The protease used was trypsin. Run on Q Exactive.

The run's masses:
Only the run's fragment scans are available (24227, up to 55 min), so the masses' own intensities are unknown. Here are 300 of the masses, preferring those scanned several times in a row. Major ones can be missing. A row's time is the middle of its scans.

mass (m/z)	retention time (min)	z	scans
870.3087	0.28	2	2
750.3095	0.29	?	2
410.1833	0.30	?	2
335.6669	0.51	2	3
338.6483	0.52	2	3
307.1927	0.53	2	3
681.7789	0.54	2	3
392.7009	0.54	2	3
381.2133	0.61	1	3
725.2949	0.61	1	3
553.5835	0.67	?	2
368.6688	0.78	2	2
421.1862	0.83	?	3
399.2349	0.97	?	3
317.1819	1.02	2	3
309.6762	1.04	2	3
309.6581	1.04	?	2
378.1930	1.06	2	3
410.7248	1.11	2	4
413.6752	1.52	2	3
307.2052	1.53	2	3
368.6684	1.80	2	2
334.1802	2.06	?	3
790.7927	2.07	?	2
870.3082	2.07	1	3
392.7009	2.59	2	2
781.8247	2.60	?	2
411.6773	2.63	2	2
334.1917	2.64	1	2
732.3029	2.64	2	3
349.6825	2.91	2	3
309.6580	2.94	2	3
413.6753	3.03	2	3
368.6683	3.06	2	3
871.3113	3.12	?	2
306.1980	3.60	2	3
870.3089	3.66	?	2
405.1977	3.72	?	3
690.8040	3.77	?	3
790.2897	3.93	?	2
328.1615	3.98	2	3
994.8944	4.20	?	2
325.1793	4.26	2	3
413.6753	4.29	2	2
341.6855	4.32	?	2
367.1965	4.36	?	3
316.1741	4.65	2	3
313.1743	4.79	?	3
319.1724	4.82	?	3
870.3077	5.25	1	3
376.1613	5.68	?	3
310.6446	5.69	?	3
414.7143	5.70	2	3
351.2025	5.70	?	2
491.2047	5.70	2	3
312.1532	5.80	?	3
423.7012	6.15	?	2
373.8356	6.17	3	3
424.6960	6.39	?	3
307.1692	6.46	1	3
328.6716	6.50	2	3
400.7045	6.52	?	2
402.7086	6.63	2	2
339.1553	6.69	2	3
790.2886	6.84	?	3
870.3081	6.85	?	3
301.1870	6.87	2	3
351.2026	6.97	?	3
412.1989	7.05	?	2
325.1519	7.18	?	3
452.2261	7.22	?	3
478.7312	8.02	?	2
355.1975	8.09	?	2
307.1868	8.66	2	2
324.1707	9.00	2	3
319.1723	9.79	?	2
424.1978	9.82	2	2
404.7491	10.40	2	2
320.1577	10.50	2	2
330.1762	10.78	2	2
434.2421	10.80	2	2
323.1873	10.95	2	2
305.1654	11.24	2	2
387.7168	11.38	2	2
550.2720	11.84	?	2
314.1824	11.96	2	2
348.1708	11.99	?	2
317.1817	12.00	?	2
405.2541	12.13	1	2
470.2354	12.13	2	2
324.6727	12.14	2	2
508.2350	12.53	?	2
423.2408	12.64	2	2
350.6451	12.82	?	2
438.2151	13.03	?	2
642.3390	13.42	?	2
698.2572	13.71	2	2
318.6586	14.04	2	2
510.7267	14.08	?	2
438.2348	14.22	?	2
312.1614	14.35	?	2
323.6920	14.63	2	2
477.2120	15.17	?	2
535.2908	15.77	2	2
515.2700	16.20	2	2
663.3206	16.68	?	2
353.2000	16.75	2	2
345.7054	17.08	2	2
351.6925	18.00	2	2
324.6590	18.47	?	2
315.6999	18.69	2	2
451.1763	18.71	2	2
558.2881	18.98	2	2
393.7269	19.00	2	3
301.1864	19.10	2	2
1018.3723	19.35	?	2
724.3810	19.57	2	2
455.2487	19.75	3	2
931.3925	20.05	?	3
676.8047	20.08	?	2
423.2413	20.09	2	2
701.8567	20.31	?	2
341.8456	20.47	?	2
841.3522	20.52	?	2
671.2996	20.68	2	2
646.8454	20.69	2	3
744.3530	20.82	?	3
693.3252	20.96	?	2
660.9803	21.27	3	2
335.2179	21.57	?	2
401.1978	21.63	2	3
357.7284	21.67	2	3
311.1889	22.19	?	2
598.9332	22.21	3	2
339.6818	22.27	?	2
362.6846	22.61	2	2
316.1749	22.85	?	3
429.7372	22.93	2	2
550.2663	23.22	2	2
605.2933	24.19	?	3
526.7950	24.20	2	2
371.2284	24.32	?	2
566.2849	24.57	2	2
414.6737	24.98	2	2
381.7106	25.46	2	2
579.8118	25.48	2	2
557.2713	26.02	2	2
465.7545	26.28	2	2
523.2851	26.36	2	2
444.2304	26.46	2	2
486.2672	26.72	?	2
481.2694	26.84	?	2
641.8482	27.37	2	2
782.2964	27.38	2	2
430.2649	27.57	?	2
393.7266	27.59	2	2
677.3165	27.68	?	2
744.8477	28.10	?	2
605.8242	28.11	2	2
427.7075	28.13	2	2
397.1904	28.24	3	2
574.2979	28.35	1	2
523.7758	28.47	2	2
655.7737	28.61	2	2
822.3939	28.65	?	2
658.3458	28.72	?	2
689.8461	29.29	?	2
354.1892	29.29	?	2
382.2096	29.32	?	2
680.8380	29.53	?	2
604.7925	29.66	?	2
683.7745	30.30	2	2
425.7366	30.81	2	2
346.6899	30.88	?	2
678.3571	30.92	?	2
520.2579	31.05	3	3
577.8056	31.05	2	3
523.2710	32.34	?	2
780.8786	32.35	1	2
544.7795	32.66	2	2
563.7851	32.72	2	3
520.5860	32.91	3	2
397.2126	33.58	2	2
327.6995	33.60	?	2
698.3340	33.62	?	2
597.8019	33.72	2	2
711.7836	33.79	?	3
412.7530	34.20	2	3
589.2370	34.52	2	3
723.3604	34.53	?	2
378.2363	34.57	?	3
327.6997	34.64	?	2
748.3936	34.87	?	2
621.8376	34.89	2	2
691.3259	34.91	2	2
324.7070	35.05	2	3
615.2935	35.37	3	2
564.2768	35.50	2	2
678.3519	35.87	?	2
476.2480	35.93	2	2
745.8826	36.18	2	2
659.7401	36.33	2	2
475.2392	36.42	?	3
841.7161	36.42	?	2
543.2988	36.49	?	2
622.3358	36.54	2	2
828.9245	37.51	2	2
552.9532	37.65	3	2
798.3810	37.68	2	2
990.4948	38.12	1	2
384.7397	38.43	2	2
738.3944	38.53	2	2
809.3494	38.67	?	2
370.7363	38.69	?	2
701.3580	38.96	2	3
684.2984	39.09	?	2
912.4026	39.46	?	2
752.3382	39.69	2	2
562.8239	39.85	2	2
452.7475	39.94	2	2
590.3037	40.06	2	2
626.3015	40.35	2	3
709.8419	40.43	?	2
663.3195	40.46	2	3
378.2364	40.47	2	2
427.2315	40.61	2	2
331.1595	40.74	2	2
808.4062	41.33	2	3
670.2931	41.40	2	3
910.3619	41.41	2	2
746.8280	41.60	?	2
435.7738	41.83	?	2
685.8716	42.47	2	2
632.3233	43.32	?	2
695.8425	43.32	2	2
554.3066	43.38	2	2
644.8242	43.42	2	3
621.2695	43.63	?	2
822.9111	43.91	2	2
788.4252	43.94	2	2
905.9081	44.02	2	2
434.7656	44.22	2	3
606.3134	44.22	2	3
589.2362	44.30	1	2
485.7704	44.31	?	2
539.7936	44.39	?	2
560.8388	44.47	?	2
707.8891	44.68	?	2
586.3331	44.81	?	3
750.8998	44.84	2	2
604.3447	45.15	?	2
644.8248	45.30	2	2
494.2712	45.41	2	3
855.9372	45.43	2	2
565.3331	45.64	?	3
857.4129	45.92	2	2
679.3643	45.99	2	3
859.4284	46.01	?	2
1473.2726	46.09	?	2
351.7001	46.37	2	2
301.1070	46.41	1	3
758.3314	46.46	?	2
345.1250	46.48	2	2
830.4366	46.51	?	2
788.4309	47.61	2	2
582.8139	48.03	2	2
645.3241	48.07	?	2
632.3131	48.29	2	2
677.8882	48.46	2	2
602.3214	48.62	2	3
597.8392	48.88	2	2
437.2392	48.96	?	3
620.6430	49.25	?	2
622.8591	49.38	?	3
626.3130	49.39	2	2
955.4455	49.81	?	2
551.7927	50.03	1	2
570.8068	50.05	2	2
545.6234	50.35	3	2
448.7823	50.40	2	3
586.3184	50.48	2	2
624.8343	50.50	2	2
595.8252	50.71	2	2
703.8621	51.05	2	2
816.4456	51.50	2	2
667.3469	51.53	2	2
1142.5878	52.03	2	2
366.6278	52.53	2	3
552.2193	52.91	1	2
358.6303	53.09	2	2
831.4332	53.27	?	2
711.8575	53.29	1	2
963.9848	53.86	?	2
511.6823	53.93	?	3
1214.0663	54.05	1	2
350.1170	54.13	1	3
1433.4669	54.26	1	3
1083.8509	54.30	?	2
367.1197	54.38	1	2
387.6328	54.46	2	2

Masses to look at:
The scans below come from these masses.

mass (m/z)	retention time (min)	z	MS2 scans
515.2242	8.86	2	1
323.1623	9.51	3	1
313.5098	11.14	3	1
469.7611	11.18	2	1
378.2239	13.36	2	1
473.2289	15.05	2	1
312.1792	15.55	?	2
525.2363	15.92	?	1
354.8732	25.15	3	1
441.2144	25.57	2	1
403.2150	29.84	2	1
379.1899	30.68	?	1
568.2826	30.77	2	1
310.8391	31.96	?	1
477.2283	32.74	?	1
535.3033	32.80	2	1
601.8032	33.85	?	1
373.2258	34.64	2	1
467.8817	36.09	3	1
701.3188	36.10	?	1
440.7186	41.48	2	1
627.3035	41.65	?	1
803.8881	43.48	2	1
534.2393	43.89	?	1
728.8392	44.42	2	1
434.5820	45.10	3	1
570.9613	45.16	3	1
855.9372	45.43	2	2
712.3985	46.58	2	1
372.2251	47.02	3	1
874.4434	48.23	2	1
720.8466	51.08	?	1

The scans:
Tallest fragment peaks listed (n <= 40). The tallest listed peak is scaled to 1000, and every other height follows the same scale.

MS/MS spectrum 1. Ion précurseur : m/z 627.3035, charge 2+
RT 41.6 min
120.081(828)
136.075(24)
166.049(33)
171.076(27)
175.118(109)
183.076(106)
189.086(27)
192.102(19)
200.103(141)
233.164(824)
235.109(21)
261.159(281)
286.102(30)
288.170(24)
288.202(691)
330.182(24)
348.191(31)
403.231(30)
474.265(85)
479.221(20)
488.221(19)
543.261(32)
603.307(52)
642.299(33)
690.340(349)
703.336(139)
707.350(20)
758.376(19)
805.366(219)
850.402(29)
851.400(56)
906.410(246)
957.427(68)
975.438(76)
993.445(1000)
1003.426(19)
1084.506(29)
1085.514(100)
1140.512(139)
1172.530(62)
Candidate sequences:
- LFSTDSEADLR, probability 0.99
Fragment ions: Imm-F 120.081; int(ST-H2O) 171.076; y1 175.118; int(ST) 189.086; a2 233.164; int(FS) 235.109; b2 261.159; y2 288.202; b3-H2O 330.182; b3 348.191; y3 403.231; y4 474.265; y9-H2O^2 488.221; y5 603.307; y6 690.340; y7 805.366; y8 906.410; y9-H2O 975.438; y9 993.445; y10 1140.512

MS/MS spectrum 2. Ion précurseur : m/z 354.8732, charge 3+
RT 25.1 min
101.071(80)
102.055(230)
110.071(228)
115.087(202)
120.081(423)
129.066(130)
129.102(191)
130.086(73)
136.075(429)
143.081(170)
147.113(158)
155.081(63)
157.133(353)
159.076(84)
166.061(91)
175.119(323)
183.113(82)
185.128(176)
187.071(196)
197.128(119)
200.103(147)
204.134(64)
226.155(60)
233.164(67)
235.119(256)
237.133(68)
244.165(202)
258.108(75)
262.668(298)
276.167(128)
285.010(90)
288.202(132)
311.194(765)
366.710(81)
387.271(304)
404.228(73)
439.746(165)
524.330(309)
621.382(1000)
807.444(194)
Candidate sequences:
- LAAGEPHVIR, probability 0.99
Fragment ions: int(AG-CO) 101.071; Imm-E 102.055; Imm-H 110.071; int(AA-CO) 115.087; int(AG) 129.066; int(AA) 143.081; a2 157.133; int(GE-CO) 159.076; y1 175.119; b2 185.128; int(GE) 187.071; int(AAG) 200.103; int(PH) 235.119; int(HV) 237.133; int(AGE) 258.108; y4^2 262.668; y2 288.202; y5^2 311.194; y6-H2O^2 366.710; y3 387.271; y7^2 404.228; y8^2 439.746; y4 524.330; y5 621.382; y7 807.444

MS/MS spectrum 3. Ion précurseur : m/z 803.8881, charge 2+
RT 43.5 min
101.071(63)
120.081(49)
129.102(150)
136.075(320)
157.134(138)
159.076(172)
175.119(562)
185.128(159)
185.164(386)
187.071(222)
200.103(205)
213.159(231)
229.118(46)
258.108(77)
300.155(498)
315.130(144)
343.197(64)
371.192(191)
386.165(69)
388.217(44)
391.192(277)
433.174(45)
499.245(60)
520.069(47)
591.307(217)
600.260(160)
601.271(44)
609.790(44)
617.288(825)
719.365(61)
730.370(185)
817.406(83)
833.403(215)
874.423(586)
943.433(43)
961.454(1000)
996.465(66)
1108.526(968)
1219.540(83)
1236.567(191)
Candidate sequences:
- LADAQFSGSLPETDR, probability 0.99
Fragment ions: Imm-Q 101.071; Imm-F 120.081; a2 157.134; int(AD-CO) 159.076; y1 175.119; b2 185.128; int(AD) 187.071; int(AQ) 200.103; int(ADA) 258.108; b3 300.155; int(DAQ) 315.130; a4 343.197; b4 371.192; int(ADAQ) 386.165; y3 391.192; b5 499.245; y5-NH3 600.260; y11-H2O^2 609.790; y5 617.288; y6 730.370; y7 817.406; y8 874.423; y9 961.454; y10 1108.526

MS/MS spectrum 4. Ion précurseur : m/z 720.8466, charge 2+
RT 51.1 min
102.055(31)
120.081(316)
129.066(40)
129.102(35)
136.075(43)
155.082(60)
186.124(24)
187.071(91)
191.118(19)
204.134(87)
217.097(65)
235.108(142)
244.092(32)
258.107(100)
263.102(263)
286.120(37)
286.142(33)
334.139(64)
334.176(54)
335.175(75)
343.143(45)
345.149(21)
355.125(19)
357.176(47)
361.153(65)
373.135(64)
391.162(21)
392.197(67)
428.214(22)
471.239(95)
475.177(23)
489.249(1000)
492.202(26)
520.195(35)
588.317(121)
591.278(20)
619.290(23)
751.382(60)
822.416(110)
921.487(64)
Candidate sequences:
- FDAGEVAYVPGMGK, probability 0.99
Fragment ions: Imm-E 102.055; Imm-F 120.081; int(AG) 129.066; y1-H2O 129.102; Imm-Y 136.075; int(PG) 155.082; y2-H2O 186.124; int(DA) 187.071; y2 204.134; a2 235.108; int(DAG) 244.092; int(AGE) 258.107; b2 263.102; int(PGM) 286.120; int(GEV) 286.142; b3 334.139; int(VAY) 334.176; y3 335.175; int(PGMG) 343.143; int(AGEV) 357.176; int(DAGE) 373.135; b4 391.162; y4 392.197; y5 489.249; y6 588.317; y7 751.382; y8 822.416; y9 921.487

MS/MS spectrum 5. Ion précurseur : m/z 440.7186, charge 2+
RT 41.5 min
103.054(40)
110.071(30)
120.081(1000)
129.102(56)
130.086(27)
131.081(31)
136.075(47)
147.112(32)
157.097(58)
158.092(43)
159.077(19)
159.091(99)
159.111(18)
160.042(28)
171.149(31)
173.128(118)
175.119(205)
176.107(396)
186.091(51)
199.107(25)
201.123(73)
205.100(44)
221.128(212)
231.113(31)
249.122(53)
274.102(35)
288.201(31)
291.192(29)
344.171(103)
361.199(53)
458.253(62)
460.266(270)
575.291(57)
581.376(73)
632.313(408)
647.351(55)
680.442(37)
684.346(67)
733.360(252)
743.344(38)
Candidate sequences:
- FTGDVWR, probability 0.99
Fragment ions: Imm-F 120.081; int(TG-CO) 131.081; y1-NH3 158.092; int(TG) 159.077; Imm-W 159.091; y1 175.119; a2 221.128; b2-H2O 231.113; b2 249.122; int(TGD) 274.102; y2-NH3 344.171; y2 361.199; y3 460.266; y4 575.291; y5 632.313; y6 733.360

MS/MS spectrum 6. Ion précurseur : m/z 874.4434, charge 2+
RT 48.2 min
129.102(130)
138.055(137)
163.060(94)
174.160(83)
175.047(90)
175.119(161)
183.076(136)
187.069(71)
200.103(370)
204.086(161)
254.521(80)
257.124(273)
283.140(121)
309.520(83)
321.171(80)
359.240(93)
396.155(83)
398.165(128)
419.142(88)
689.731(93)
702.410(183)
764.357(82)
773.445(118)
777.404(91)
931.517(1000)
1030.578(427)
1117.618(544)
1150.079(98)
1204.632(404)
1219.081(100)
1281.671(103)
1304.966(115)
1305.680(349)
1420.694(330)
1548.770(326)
Candidate sequences:
- AQGADTSSVSAATIEAIR, probability 0.99
Fragment ions: y1 175.119; b2-NH3 183.076; int(AD) 187.069; b2 200.103; b3 257.124; y3 359.240; y6 702.410; y7 773.445; y9 931.517; y10 1030.578; y11 1117.618; y12 1204.632; y13 1305.680; y16 1548.770

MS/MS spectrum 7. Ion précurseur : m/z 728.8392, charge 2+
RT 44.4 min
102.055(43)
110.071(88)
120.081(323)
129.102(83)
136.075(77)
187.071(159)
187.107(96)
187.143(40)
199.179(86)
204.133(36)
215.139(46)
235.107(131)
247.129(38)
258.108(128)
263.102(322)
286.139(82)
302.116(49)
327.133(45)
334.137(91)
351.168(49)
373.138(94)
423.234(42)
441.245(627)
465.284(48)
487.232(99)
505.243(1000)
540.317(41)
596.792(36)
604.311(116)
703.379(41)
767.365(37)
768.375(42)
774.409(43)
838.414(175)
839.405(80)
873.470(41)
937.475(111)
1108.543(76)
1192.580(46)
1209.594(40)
Against scan 4, this peptide measures about 15.99 Da heavier. The peaks in common include scan 4's b2, b3 and y2. Shifted by that mass: scan 4's y3 to 351.168, y5 to 505.243, y6 to 604.311, y7 to 767.365, y8 to 838.414.
Candidate sequences:
- FDAGEVAYVPGM(ox)GK, probability 0.98
Fragment ions: Imm-E 102.055; Imm-F 120.081; y1-H2O 129.102; Imm-Y 136.075; int(DA) 187.071; y2-NH3 187.107; y2 204.133; a2 235.107; int(AGE) 258.108; b2 263.102; int(GEV) 286.139; int(PGM(ox)) 302.116; b3 334.137; y3 351.168; y5-CH4SO 441.245; y5 505.243; y6 604.311; y7-CH4SO 703.379; y7 767.365; y8-CH4SO 774.409; y8 838.414; y9 937.475

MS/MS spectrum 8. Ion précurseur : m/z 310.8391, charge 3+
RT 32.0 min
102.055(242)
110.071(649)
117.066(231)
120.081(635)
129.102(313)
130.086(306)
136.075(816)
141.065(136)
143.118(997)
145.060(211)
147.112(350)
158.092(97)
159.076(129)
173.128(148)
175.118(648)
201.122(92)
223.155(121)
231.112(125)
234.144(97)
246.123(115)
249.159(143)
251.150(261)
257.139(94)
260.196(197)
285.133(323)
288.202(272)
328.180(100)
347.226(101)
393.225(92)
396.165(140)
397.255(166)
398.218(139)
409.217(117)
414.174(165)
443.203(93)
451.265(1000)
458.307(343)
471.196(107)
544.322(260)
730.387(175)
Candidate sequences:
- LSGEFHLK, probability 0.98
Fragment ions: Imm-E 102.055; Imm-H 110.071; Imm-F 120.081; y1-H2O 129.102; y1-NH3 130.086; y1 147.112; a2 173.128; b2 201.122; y2 260.196; y5-H2O^2 328.180; int(EFH-H2O) 396.165; y3 397.255; int(FHL) 398.218; y7^2 409.217; int(EFH) 414.174; int(GEFH) 471.196; y4 544.322; y6 730.387

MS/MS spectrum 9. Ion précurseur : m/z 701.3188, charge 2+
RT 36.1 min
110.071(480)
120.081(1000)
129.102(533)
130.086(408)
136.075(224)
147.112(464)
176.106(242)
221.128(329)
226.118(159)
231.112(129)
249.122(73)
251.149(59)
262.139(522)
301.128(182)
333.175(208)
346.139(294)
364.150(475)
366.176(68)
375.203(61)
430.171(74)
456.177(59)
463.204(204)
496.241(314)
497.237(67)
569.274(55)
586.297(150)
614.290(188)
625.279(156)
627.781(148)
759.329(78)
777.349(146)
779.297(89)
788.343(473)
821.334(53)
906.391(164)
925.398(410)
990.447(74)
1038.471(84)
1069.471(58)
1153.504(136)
Candidate sequences:
- FTDLHYEYADK, probability 0.99
Fragment ions: Imm-H 110.071; Imm-F 120.081; y1-H2O 129.102; y1-NH3 130.086; Imm-Y 136.075; y1 147.112; a2 221.128; b2-H2O 231.112; b2 249.122; int(LH) 251.149; y2 262.139; int(HY) 301.128; y3 333.175; b3-H2O 346.139; b3 364.150; int(DLH) 366.176; int(HYE) 430.171; int(YEY) 456.177; y7^2 463.204; y4 496.241; a5 586.297; b5 614.290; y5 625.279; y10^2 627.781; b6 777.349; y6 788.343; b7 906.391; y7 925.398; y8 1038.471; b8 1069.471; y9 1153.504

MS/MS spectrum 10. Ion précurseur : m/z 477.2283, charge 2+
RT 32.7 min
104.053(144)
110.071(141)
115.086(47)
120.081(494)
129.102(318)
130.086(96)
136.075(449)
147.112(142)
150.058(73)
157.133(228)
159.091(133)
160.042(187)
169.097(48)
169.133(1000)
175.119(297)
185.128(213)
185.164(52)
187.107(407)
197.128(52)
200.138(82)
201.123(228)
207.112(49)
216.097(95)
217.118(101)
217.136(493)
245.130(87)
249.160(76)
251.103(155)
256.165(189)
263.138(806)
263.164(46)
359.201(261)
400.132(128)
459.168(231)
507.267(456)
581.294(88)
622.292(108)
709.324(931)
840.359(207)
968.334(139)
Candidate sequences:
- LMSDANFR, probability 0.99
Fragment ions: Imm-M 104.053; Imm-F 120.081; y1 175.119; a2 217.136; b2 245.130; y4 507.267; y5 622.292; y6 709.324; y7 840.359

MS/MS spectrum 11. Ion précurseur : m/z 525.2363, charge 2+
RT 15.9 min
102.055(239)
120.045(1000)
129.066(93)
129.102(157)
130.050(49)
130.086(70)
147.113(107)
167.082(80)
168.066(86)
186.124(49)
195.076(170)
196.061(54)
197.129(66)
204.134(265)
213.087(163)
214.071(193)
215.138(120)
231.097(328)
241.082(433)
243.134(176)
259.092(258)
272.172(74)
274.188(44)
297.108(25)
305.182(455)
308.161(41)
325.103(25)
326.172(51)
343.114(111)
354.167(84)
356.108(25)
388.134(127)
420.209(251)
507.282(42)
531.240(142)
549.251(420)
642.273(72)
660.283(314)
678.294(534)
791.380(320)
Candidate sequences:
- EELEEDTGK, probability 0.99
Fragment ions: a1 102.055; y1-H2O 129.102; y1-NH3 130.086; y1 147.113; y2-H2O 186.124; y2 204.134; int(EL-CO) 215.138; a2 231.097; b2-H2O 241.082; int(EL) 243.134; b2 259.092; y3 305.182; b3-H2O 354.167; y4 420.209; y5-H2O 531.240; y5 549.251; y6-H2O 660.283; y6 678.294; y7 791.380

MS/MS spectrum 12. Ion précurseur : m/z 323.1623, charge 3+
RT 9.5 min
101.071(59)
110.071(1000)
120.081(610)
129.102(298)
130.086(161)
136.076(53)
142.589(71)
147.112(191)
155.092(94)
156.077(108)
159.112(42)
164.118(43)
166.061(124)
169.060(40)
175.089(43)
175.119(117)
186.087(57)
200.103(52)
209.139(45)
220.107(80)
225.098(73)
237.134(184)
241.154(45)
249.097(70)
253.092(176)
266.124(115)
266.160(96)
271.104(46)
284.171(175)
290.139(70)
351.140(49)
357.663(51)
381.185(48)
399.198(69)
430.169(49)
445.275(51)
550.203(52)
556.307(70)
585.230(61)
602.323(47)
Candidate sequences:
- VHQGFDHK, probability 0.95
Fragment ions: Imm-Q 101.071; Imm-H 110.071; Imm-F 120.081; y1-H2O 129.102; y1-NH3 130.086; y2^2 142.589; y1 147.112; int(QG) 186.087; y3^2 200.103; a2 209.139; int(DH-CO) 225.098; b2 237.134; int(DH) 253.092; int(HQ) 266.124; y2-H2O 266.160; y2 284.171; y7^3 290.139; y6-NH3^2 357.663; y3-H2O 381.185; y3 399.198

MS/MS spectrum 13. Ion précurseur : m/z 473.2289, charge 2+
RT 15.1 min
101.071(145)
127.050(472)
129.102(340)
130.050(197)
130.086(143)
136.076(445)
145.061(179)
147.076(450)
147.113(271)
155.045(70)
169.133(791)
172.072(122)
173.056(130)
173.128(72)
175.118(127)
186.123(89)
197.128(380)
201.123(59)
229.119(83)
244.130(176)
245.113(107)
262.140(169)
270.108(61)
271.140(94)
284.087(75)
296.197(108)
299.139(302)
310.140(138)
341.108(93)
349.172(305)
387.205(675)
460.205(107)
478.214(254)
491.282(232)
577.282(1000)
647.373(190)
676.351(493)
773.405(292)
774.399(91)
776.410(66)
Candidate sequences:
- GDPVVESDK, probability 0.99
Fragment ions: y1-H2O 129.102; y1-NH3 130.086; a2 145.061; y1 147.113; b2-H2O 155.045; int(PV-CO) 169.133; b2 173.056; int(PV) 197.128; int(VE-CO) 201.123; int(VE) 229.119; y2-H2O 244.130; y2-NH3 245.113; y2 262.140; b3 270.108; int(PVV) 296.197; y3 349.172; y7^2 387.205; y4-H2O 460.205; y4 478.214; y5 577.282; y6 676.351; y7 773.405

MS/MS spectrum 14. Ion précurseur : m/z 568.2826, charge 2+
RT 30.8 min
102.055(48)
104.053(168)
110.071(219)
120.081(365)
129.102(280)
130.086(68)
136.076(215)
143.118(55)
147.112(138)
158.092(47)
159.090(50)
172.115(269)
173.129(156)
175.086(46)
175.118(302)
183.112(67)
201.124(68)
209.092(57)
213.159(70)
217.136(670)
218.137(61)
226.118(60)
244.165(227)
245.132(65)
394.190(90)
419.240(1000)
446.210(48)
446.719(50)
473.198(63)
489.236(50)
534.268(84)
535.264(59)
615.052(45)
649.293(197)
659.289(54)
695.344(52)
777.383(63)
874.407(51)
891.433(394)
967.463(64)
Candidate sequences:
- MINKDDPFR, probability 0.99
Fragment ions: Imm-M 104.053; Imm-F 120.081; y1-NH3 158.092; y1 175.118; a2 217.136; a2 isotope 218.137; b2 245.132; y3 419.240; int(NKDD) 473.198; y4 534.268; y5 649.293; y6 777.383; y7-NH3 874.407; y7 891.433

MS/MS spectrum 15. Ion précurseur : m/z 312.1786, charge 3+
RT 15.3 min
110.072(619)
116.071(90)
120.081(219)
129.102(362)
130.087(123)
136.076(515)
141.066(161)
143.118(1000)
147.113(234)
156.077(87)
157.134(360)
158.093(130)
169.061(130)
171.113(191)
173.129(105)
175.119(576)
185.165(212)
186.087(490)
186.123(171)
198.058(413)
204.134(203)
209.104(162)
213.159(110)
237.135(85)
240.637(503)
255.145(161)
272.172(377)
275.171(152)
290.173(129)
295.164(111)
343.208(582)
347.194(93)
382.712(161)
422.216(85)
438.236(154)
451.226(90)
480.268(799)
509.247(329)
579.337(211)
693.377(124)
Candidate sequences:
- AVANVHAPR, probability 0.99
Fragment ions: Imm-H 110.072; a2 143.118; y1-NH3 158.093; b2 171.113; y1 175.119; int(AN) 186.087; int(HA) 209.104; int(VH) 237.135; y4^2 240.637; y2-NH3 255.145; y2 272.172; y5^2 290.173; y3 343.208; y6^2 347.194; y7^2 382.712; int(ANVH) 422.216; b5-NH3 438.236; y4 480.268; y5 579.337; y6 693.377

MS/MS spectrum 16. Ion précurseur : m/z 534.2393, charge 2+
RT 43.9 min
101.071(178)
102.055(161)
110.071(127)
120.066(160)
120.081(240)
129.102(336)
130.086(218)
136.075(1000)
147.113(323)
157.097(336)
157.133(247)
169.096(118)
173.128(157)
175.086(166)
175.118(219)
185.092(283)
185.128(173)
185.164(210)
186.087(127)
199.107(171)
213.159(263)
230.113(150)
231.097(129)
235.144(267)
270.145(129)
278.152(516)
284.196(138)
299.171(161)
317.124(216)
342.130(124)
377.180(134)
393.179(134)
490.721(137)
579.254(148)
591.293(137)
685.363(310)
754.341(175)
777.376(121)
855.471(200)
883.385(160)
Candidate sequences:
- SPEDFVDMK, probability 0.99
Fragment ions: Imm-E 102.055; Imm-F 120.081; y1-H2O 129.102; y1-NH3 130.086; y1 147.113; a2 157.097; b2 185.092; y2 278.152; int(PED) 342.130; y3 393.179; y8^2 490.721; y6 754.341; y7 883.385

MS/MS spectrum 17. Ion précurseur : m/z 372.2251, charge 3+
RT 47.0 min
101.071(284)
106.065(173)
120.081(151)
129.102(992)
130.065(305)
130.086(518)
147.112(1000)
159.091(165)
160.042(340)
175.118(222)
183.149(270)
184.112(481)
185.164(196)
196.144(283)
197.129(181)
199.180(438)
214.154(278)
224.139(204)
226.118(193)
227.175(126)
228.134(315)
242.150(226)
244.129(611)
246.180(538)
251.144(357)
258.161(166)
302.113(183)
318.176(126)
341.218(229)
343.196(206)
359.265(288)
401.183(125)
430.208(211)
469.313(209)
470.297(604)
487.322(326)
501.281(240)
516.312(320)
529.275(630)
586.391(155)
Candidate sequences:
- KDWVVQIVK, probability 0.99
Fragment ions: Imm-Q 101.071; y1-H2O 129.102; y1-NH3 130.086; y1 147.112; Imm-W 159.091; int(QI-CO) 214.154; b2-H2O 226.118; int(VQ) 228.134; int(QI) 242.150; b2 244.129; y2 246.180; int(DW) 302.113; int(VQI) 341.218; y3 359.265; int(DWV) 401.183; b3 430.208; y4-H2O 469.313; y4-NH3 470.297; y4 487.322; a4 501.281; b4 529.275; y5 586.391

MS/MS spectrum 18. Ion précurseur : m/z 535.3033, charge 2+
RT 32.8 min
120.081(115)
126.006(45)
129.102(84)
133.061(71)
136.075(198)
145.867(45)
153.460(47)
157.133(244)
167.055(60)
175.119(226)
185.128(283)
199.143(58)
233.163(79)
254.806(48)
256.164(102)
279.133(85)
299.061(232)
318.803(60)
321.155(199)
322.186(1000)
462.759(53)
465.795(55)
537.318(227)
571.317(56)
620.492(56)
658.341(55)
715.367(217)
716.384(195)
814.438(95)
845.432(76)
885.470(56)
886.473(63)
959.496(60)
Candidate sequences:
- ALAVGSPAEVR, probability 0.99
Fragment ions: a2 157.133; y1 175.119; b2 185.128; b3 256.164; y5 571.317; y6 658.341; y7 715.367; y8 814.438; y9 885.470; y9 isotope 886.473

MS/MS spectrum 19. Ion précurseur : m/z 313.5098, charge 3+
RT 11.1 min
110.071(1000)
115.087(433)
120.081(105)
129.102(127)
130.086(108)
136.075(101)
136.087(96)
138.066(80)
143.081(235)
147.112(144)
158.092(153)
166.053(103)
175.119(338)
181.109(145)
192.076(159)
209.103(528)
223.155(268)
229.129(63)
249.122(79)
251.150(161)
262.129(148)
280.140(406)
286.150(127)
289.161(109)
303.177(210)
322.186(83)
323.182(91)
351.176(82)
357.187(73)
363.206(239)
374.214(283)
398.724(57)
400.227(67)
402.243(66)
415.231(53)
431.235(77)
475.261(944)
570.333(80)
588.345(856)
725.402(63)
Candidate sequences:
- AAAHITAGAR, probability 0.50
- AAAHLTAGAR, probability 0.50
These differ only by I and L, which have the same mass.
Fragment ions (first sequence): Imm-H 110.071; a2 115.087; b2 143.081; y1-NH3 158.092; y1 175.119; int(AH-CO) 181.109; int(AH) 209.103; int(HI-CO) 223.155; y2-NH3 229.129; int(HI) 251.150; int(AAH) 280.140; y3-NH3 286.150; y3 303.177; int(AHI) 322.186; a4 323.182; b4 351.176; y4-NH3 357.187; y7^2 363.206; y4 374.214; y8^2 398.724; y5 475.261; y6-H2O 570.333; y6 588.345; y7 725.402

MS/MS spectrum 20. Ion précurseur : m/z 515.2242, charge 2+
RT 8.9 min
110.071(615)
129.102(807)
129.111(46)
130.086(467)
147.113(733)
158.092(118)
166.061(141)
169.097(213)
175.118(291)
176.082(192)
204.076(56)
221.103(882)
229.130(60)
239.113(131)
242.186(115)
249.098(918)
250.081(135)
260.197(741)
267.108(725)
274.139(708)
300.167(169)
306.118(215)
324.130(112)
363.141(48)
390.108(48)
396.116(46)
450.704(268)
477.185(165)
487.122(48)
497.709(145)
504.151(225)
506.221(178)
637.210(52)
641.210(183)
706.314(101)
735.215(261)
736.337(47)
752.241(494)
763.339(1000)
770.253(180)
Candidate sequences:
- EHGGNC(cam)DIK, probability 0.99
Fragment ions: Imm-H 110.071; y1-H2O 129.102; y1-NH3 130.086; y1 147.113; a2 239.113; y2-H2O 242.186; b2-H2O 249.098; y2 260.197; b2 267.108; b3-H2O 306.118; b3 324.130; b4-H2O 363.141; int(NC(cam)D) 390.108; y8^2 450.704; b5-H2O 477.185; p-H2O^2 506.221; b6-H2O 637.210; y6 706.314; b7-H2O 752.241; y7 763.339; b7 770.253

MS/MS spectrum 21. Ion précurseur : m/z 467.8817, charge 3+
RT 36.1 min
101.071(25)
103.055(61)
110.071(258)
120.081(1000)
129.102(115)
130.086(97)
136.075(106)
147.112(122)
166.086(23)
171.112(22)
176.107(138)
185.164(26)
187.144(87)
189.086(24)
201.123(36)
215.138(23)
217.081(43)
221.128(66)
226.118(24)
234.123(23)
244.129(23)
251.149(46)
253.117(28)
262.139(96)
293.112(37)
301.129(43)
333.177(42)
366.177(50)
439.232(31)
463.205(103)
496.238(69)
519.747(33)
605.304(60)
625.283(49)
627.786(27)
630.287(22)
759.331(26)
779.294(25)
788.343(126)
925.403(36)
Same neutral mass as scan 9, at another charge and at about the same time. Shared peaks include that scan's y2, y3, y4, y5, y6, y7, y7^2 and y10^2.
Candidate sequences:
- FTDLHYEYADK, probability 0.99
Fragment ions: Imm-H 110.071; Imm-F 120.081; y1-H2O 129.102; y1-NH3 130.086; Imm-Y 136.075; y1 147.112; int(TD-CO) 189.086; int(TD) 217.081; a2 221.128; y2-H2O 244.129; int(LH) 251.149; y2 262.139; int(YE) 293.112; int(HY) 301.129; y3 333.177; int(DLH) 366.177; y7^2 463.205; y4 496.238; y8^2 519.747; y5 625.283; y10^2 627.786; y6 788.343; y7 925.403

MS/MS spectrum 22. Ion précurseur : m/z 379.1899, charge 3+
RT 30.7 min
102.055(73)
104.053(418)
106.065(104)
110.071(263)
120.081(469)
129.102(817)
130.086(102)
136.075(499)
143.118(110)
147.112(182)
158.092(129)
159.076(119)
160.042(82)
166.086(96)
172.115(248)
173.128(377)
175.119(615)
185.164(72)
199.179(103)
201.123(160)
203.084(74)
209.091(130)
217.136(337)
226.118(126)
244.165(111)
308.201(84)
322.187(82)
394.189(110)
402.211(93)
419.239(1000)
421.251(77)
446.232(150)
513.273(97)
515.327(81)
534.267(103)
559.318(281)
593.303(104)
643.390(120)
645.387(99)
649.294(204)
The same neutral mass as scan 14, in a different charge state and at about the same time. Recurring here: scan 14's y1, y3, y4 and y5.
Candidate sequences:
- MINKDDPFR, probability 0.99
Fragment ions: Imm-M 104.053; Imm-F 120.081; y1-NH3 158.092; y1 175.119; a2 217.136; y2 322.187; y3-NH3 402.211; y3 419.239; y4 534.267; y5 649.294

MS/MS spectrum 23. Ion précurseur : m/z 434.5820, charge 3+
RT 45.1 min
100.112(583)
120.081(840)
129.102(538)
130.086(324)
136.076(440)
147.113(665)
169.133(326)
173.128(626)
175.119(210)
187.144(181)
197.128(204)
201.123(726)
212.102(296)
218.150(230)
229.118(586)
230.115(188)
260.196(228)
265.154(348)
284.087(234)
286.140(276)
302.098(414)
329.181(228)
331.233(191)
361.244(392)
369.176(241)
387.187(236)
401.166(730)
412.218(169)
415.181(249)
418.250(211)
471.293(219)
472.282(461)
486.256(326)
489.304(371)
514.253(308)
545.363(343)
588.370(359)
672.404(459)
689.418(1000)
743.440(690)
Candidate sequences:
- VEGDIVTVQTLK, probability 0.99
Fragment ions: y1-H2O 129.102; y1-NH3 130.086; y1 147.113; a2 201.123; int(QT-H2O) 212.102; b2 229.118; int(QT) 230.115; y2 260.196; int(EGD-H2O) 284.087; b3 286.140; int(EGD) 302.098; int(TVQ) 329.181; y3 361.244; b4 401.166; int(EGDI) 415.181; y4-H2O 471.293; a5 486.256; y4 489.304; b5 514.253; y5 588.370; y6 689.418

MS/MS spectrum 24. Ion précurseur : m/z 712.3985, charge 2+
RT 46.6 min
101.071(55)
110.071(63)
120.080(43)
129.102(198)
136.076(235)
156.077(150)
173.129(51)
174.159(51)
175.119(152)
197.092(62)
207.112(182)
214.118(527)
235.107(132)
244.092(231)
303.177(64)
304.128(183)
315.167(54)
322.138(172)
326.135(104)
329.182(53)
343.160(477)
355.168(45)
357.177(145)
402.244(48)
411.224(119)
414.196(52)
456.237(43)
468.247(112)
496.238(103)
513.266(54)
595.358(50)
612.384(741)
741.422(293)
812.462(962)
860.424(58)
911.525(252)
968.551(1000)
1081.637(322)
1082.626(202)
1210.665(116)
Candidate sequences:
- VNELGVAEPIVQR, probability 0.85
- VNELGVAEPLVQR, probability 0.15
These differ only by I and L, which have the same mass.
Fragment ions (first sequence): Imm-Q 101.071; y1 175.119; b2-NH3 197.092; b2 214.118; int(NE) 244.092; y2 303.177; a3 315.167; b3-NH3 326.135; b3 343.160; int(NEL) 357.177; y3 402.244; int(AEPI) 411.224; int(NELG) 414.196; b4 456.237; b5-NH3 496.238; b5 513.266; y5-NH3 595.358; y5 612.384; y6 741.422; y7 812.462; y8 911.525; y9 968.551; y10 1081.637; y11 1210.665

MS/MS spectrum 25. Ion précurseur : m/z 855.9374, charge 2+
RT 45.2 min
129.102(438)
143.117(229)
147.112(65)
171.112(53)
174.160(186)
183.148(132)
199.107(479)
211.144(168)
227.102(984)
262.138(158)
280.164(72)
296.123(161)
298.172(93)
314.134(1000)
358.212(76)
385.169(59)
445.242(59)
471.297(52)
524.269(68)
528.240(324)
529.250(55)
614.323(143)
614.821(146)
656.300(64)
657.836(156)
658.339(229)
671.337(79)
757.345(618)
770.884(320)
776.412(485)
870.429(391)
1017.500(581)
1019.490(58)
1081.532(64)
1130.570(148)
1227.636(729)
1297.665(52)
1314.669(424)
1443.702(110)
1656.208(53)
Candidate sequences:
- VAPESPLFITQHEDK, probability 0.99
Fragment ions: y1-H2O 129.102; a2 143.117; y1 147.112; b2 171.112; int(PL-CO) 183.148; int(PE-CO) 199.107; int(PL) 211.144; int(PE) 227.102; y2 262.138; int(PES-H2O) 296.123; int(PES) 314.134; int(PLF) 358.212; int(APES) 385.169; int(SPLF) 445.242; int(PLFI) 471.297; int(PESPL) 524.269; y4 528.240; y10^2 614.323; y10^2 isotope 614.821; y5 656.300; y11^2 657.836; y11^2 isotope 658.339; int(PESPLF) 671.337; y6 757.345; y13^2 770.884; y7 870.429; y8 1017.500; y9 1130.570; y10 1227.636; y11 1314.669; y12 1443.702

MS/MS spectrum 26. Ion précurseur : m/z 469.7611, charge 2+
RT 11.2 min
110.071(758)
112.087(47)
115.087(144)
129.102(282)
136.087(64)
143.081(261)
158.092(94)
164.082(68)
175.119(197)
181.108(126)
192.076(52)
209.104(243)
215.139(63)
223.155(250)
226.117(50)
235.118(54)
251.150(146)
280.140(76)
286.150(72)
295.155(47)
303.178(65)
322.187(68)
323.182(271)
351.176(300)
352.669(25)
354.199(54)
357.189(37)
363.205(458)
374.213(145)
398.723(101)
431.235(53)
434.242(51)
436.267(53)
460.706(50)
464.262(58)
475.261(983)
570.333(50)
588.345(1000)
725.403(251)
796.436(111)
Candidate sequences:
- AAAHITAGAR, probability 0.50
- AAAHLTAGAR, probability 0.50
These differ only by I and L, which have the same mass.
Fragment ions (first sequence): Imm-H 110.071; Imm-R-NH3 112.087; a2 115.087; b2 143.081; y1-NH3 158.092; y1 175.119; int(AH-CO) 181.108; int(AH) 209.104; int(IT) 215.139; int(HI-CO) 223.155; int(HI) 251.150; int(AAH) 280.140; y3-NH3 286.150; y3 303.178; int(AHI) 322.187; a4 323.182; b4 351.176; y7-H2O^2 354.199; y4-NH3 357.189; y7^2 363.205; y4 374.213; y8^2 398.723; y9^2 434.242; a5 436.267; b5 464.262; y5 475.261; y6-H2O 570.333; y6 588.345; y7 725.403; y8 796.436

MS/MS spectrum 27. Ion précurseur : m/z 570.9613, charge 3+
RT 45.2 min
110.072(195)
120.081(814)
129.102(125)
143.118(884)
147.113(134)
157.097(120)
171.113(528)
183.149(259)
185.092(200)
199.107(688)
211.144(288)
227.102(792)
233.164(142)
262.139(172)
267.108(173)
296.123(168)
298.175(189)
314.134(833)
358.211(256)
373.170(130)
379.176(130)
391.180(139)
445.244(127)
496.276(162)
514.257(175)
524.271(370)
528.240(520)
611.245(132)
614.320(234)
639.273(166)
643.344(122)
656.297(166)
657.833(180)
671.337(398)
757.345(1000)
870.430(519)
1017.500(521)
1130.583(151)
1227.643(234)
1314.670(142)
Same neutral mass as scan 25, at another charge and at about the same time. Recurring here: scan 25's y6, y7, y8, y9, y10, y10^2, y11 and y11^2.
Candidate sequences:
- VAPESPLFITQHEDK, probability 0.99
Fragment ions: Imm-H 110.072; Imm-F 120.081; y1-H2O 129.102; a2 143.118; y1 147.113; int(SP-CO) 157.097; b2 171.113; int(PL-CO) 183.149; int(SP) 185.092; int(PE-CO) 199.107; int(PL) 211.144; int(PE) 227.102; y2 262.139; int(HE) 267.108; int(PES-H2O) 296.123; int(SPL) 298.175; int(PES) 314.134; int(PLF) 358.211; y3-H2O 373.170; y6^2 379.176; y3 391.180; int(SPLF) 445.244; y13^3 514.257; int(PESPL) 524.271; y4 528.240; y10^2 614.320; y5-NH3 639.273; y5 656.297; y11^2 657.833; int(PESPLF) 671.337; y6 757.345; y7 870.430; y8 1017.500; y9 1130.583; y10 1227.643; y11 1314.670

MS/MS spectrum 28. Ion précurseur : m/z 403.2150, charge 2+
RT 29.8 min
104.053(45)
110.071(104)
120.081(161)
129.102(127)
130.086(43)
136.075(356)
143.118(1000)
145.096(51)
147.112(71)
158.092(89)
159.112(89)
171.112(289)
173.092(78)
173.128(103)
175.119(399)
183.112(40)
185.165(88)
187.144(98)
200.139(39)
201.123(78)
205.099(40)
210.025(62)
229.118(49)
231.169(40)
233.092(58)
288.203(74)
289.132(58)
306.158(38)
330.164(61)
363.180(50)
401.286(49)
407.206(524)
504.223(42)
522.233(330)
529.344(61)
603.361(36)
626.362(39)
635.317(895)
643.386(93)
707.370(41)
Candidate sequences:
- AVLDTMR, probability 0.98
Fragment ions: Imm-M 104.053; a2 143.118; y1-NH3 158.092; b2 171.112; y1 175.119; int(LD-CO) 201.123; int(LD) 229.118; y2-NH3 289.132; y2 306.158; int(LDT) 330.164; y3 407.206; y4-H2O 504.223; y4 522.233; y5 635.317

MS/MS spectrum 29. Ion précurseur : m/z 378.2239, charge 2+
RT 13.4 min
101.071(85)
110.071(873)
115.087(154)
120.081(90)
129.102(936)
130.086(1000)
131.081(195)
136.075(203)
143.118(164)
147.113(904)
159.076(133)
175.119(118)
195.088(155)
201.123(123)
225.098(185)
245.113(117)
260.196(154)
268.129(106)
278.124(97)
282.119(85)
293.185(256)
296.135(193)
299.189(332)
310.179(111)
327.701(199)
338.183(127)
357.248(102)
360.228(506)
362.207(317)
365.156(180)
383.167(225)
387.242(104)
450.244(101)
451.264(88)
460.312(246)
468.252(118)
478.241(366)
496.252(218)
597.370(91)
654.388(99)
Candidate sequences:
- TGHSLIK, probability 0.99
Fragment ions: Imm-H 110.071; y1-H2O 129.102; y1-NH3 130.086; a2 131.081; y1 147.113; b2 159.076; int(GH) 195.088; int(SL) 201.123; int(HS) 225.098; y2 260.196; b3-H2O 278.124; int(GHS) 282.119; b3 296.135; y5^2 299.189; y6^2 327.701; int(HSL) 338.183; b4-H2O 365.156; b4 383.167; int(HSLI) 451.264; y4 460.312; a5 468.252; b5-H2O 478.241; b5 496.252; y5 597.370; y6 654.388

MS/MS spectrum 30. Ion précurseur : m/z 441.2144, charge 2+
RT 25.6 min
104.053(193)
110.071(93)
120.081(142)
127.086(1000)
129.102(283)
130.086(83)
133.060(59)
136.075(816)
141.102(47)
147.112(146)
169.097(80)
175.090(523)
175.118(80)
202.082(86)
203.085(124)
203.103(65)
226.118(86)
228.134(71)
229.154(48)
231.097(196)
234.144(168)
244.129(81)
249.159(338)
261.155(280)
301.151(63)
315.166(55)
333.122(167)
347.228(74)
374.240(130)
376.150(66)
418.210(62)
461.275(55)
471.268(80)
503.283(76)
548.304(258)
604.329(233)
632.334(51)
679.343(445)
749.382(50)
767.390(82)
Candidate sequences:
- AMM(ox)ANLSK, probability 0.99
Fragment ions: Imm-M 104.053; y1-H2O 129.102; y1-NH3 130.086; y1 147.112; a2 175.090; b2 203.085; y2 234.144; int(NLS) 315.166; int(M(ox)AN) 333.122; y3 347.228; y4 461.275; y6 679.343

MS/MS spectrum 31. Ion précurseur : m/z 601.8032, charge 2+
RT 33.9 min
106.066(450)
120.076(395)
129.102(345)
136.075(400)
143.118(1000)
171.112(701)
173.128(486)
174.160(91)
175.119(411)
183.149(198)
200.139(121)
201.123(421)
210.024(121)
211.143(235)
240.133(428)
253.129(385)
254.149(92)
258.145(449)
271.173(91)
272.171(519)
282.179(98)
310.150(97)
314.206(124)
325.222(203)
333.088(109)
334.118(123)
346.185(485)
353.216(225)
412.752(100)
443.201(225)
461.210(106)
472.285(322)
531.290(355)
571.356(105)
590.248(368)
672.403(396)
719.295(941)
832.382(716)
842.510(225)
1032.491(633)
Candidate sequences:
- AVSLIEEDNGR, probability 0.99
Fragment ions: a2 143.118; b2 171.112; int(SL-CO) 173.128; y1 175.119; int(SL) 201.123; b3-H2O 240.133; b3 258.145; int(SLI) 314.206; y3 346.185; b4-H2O 353.216; y4-H2O 443.201; y4 461.210; y5 590.248; y6 719.295; y7 832.382; y9 1032.491

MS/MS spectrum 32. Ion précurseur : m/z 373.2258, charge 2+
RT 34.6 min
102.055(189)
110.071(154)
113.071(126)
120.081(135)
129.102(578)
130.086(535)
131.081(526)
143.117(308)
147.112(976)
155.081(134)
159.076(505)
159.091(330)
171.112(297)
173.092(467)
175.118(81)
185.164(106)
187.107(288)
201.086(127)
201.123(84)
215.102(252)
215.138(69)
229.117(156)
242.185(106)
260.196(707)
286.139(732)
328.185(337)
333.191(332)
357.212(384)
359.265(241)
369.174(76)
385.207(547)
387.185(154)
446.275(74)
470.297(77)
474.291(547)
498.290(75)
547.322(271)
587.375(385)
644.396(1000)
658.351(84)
Candidate sequences:
- TGLDVIK, probability 0.99
Fragment ions: y1-H2O 129.102; y1-NH3 130.086; a2 131.081; int(GL-CO) 143.117; y1 147.112; b2 159.076; int(GL) 171.112; int(DV-CO) 187.107; int(LD-CO) 201.123; int(DV) 215.102; int(LD) 229.117; y2-H2O 242.185; y2 260.196; int(GLD) 286.139; int(LDV) 328.185; y3 359.265; b4-H2O 369.174; int(GLDV) 385.207; b4 387.185; y4 474.291; y5 587.375; y6 644.396

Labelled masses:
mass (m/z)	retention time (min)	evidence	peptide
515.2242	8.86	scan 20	EHGGNC(cam)DIK
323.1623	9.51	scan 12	VHQGFDHK
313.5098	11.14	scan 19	AAAHITAGAR (I or L uncertain)
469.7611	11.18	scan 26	AAAHITAGAR (I or L uncertain)
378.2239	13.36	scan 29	TGHSLIK
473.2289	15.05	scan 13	GDPVVESDK
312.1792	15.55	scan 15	AVANVHAPR
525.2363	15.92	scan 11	EELEEDTGK
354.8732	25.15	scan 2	LAAGEPHVIR
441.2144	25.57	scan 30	AMM(ox)ANLSK
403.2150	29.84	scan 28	AVLDTMR
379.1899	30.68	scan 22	MINKDDPFR
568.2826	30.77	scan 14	MINKDDPFR
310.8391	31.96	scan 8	LSGEFHLK
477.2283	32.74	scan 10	LMSDANFR
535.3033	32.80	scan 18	ALAVGSPAEVR
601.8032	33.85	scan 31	AVSLIEEDNGR
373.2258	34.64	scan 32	TGLDVIK
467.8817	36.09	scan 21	FTDLHYEYADK
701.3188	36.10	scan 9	FTDLHYEYADK
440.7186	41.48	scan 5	FTGDVWR
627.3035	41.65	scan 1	LFSTDSEADLR
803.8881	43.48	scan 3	LADAQFSGSLPETDR
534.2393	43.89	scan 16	SPEDFVDMK
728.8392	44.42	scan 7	FDAGEVAYVPGM(ox)GK
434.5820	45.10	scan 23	VEGDIVTVQTLK
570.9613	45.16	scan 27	VAPESPLFITQHEDK
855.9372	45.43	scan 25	VAPESPLFITQHEDK
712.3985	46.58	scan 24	VNELGVAEPIVQR
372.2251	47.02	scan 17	KDWVVQIVK
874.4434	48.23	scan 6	AQGADTSSVSAATIEAIR
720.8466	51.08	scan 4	FDAGEVAYVPGMGK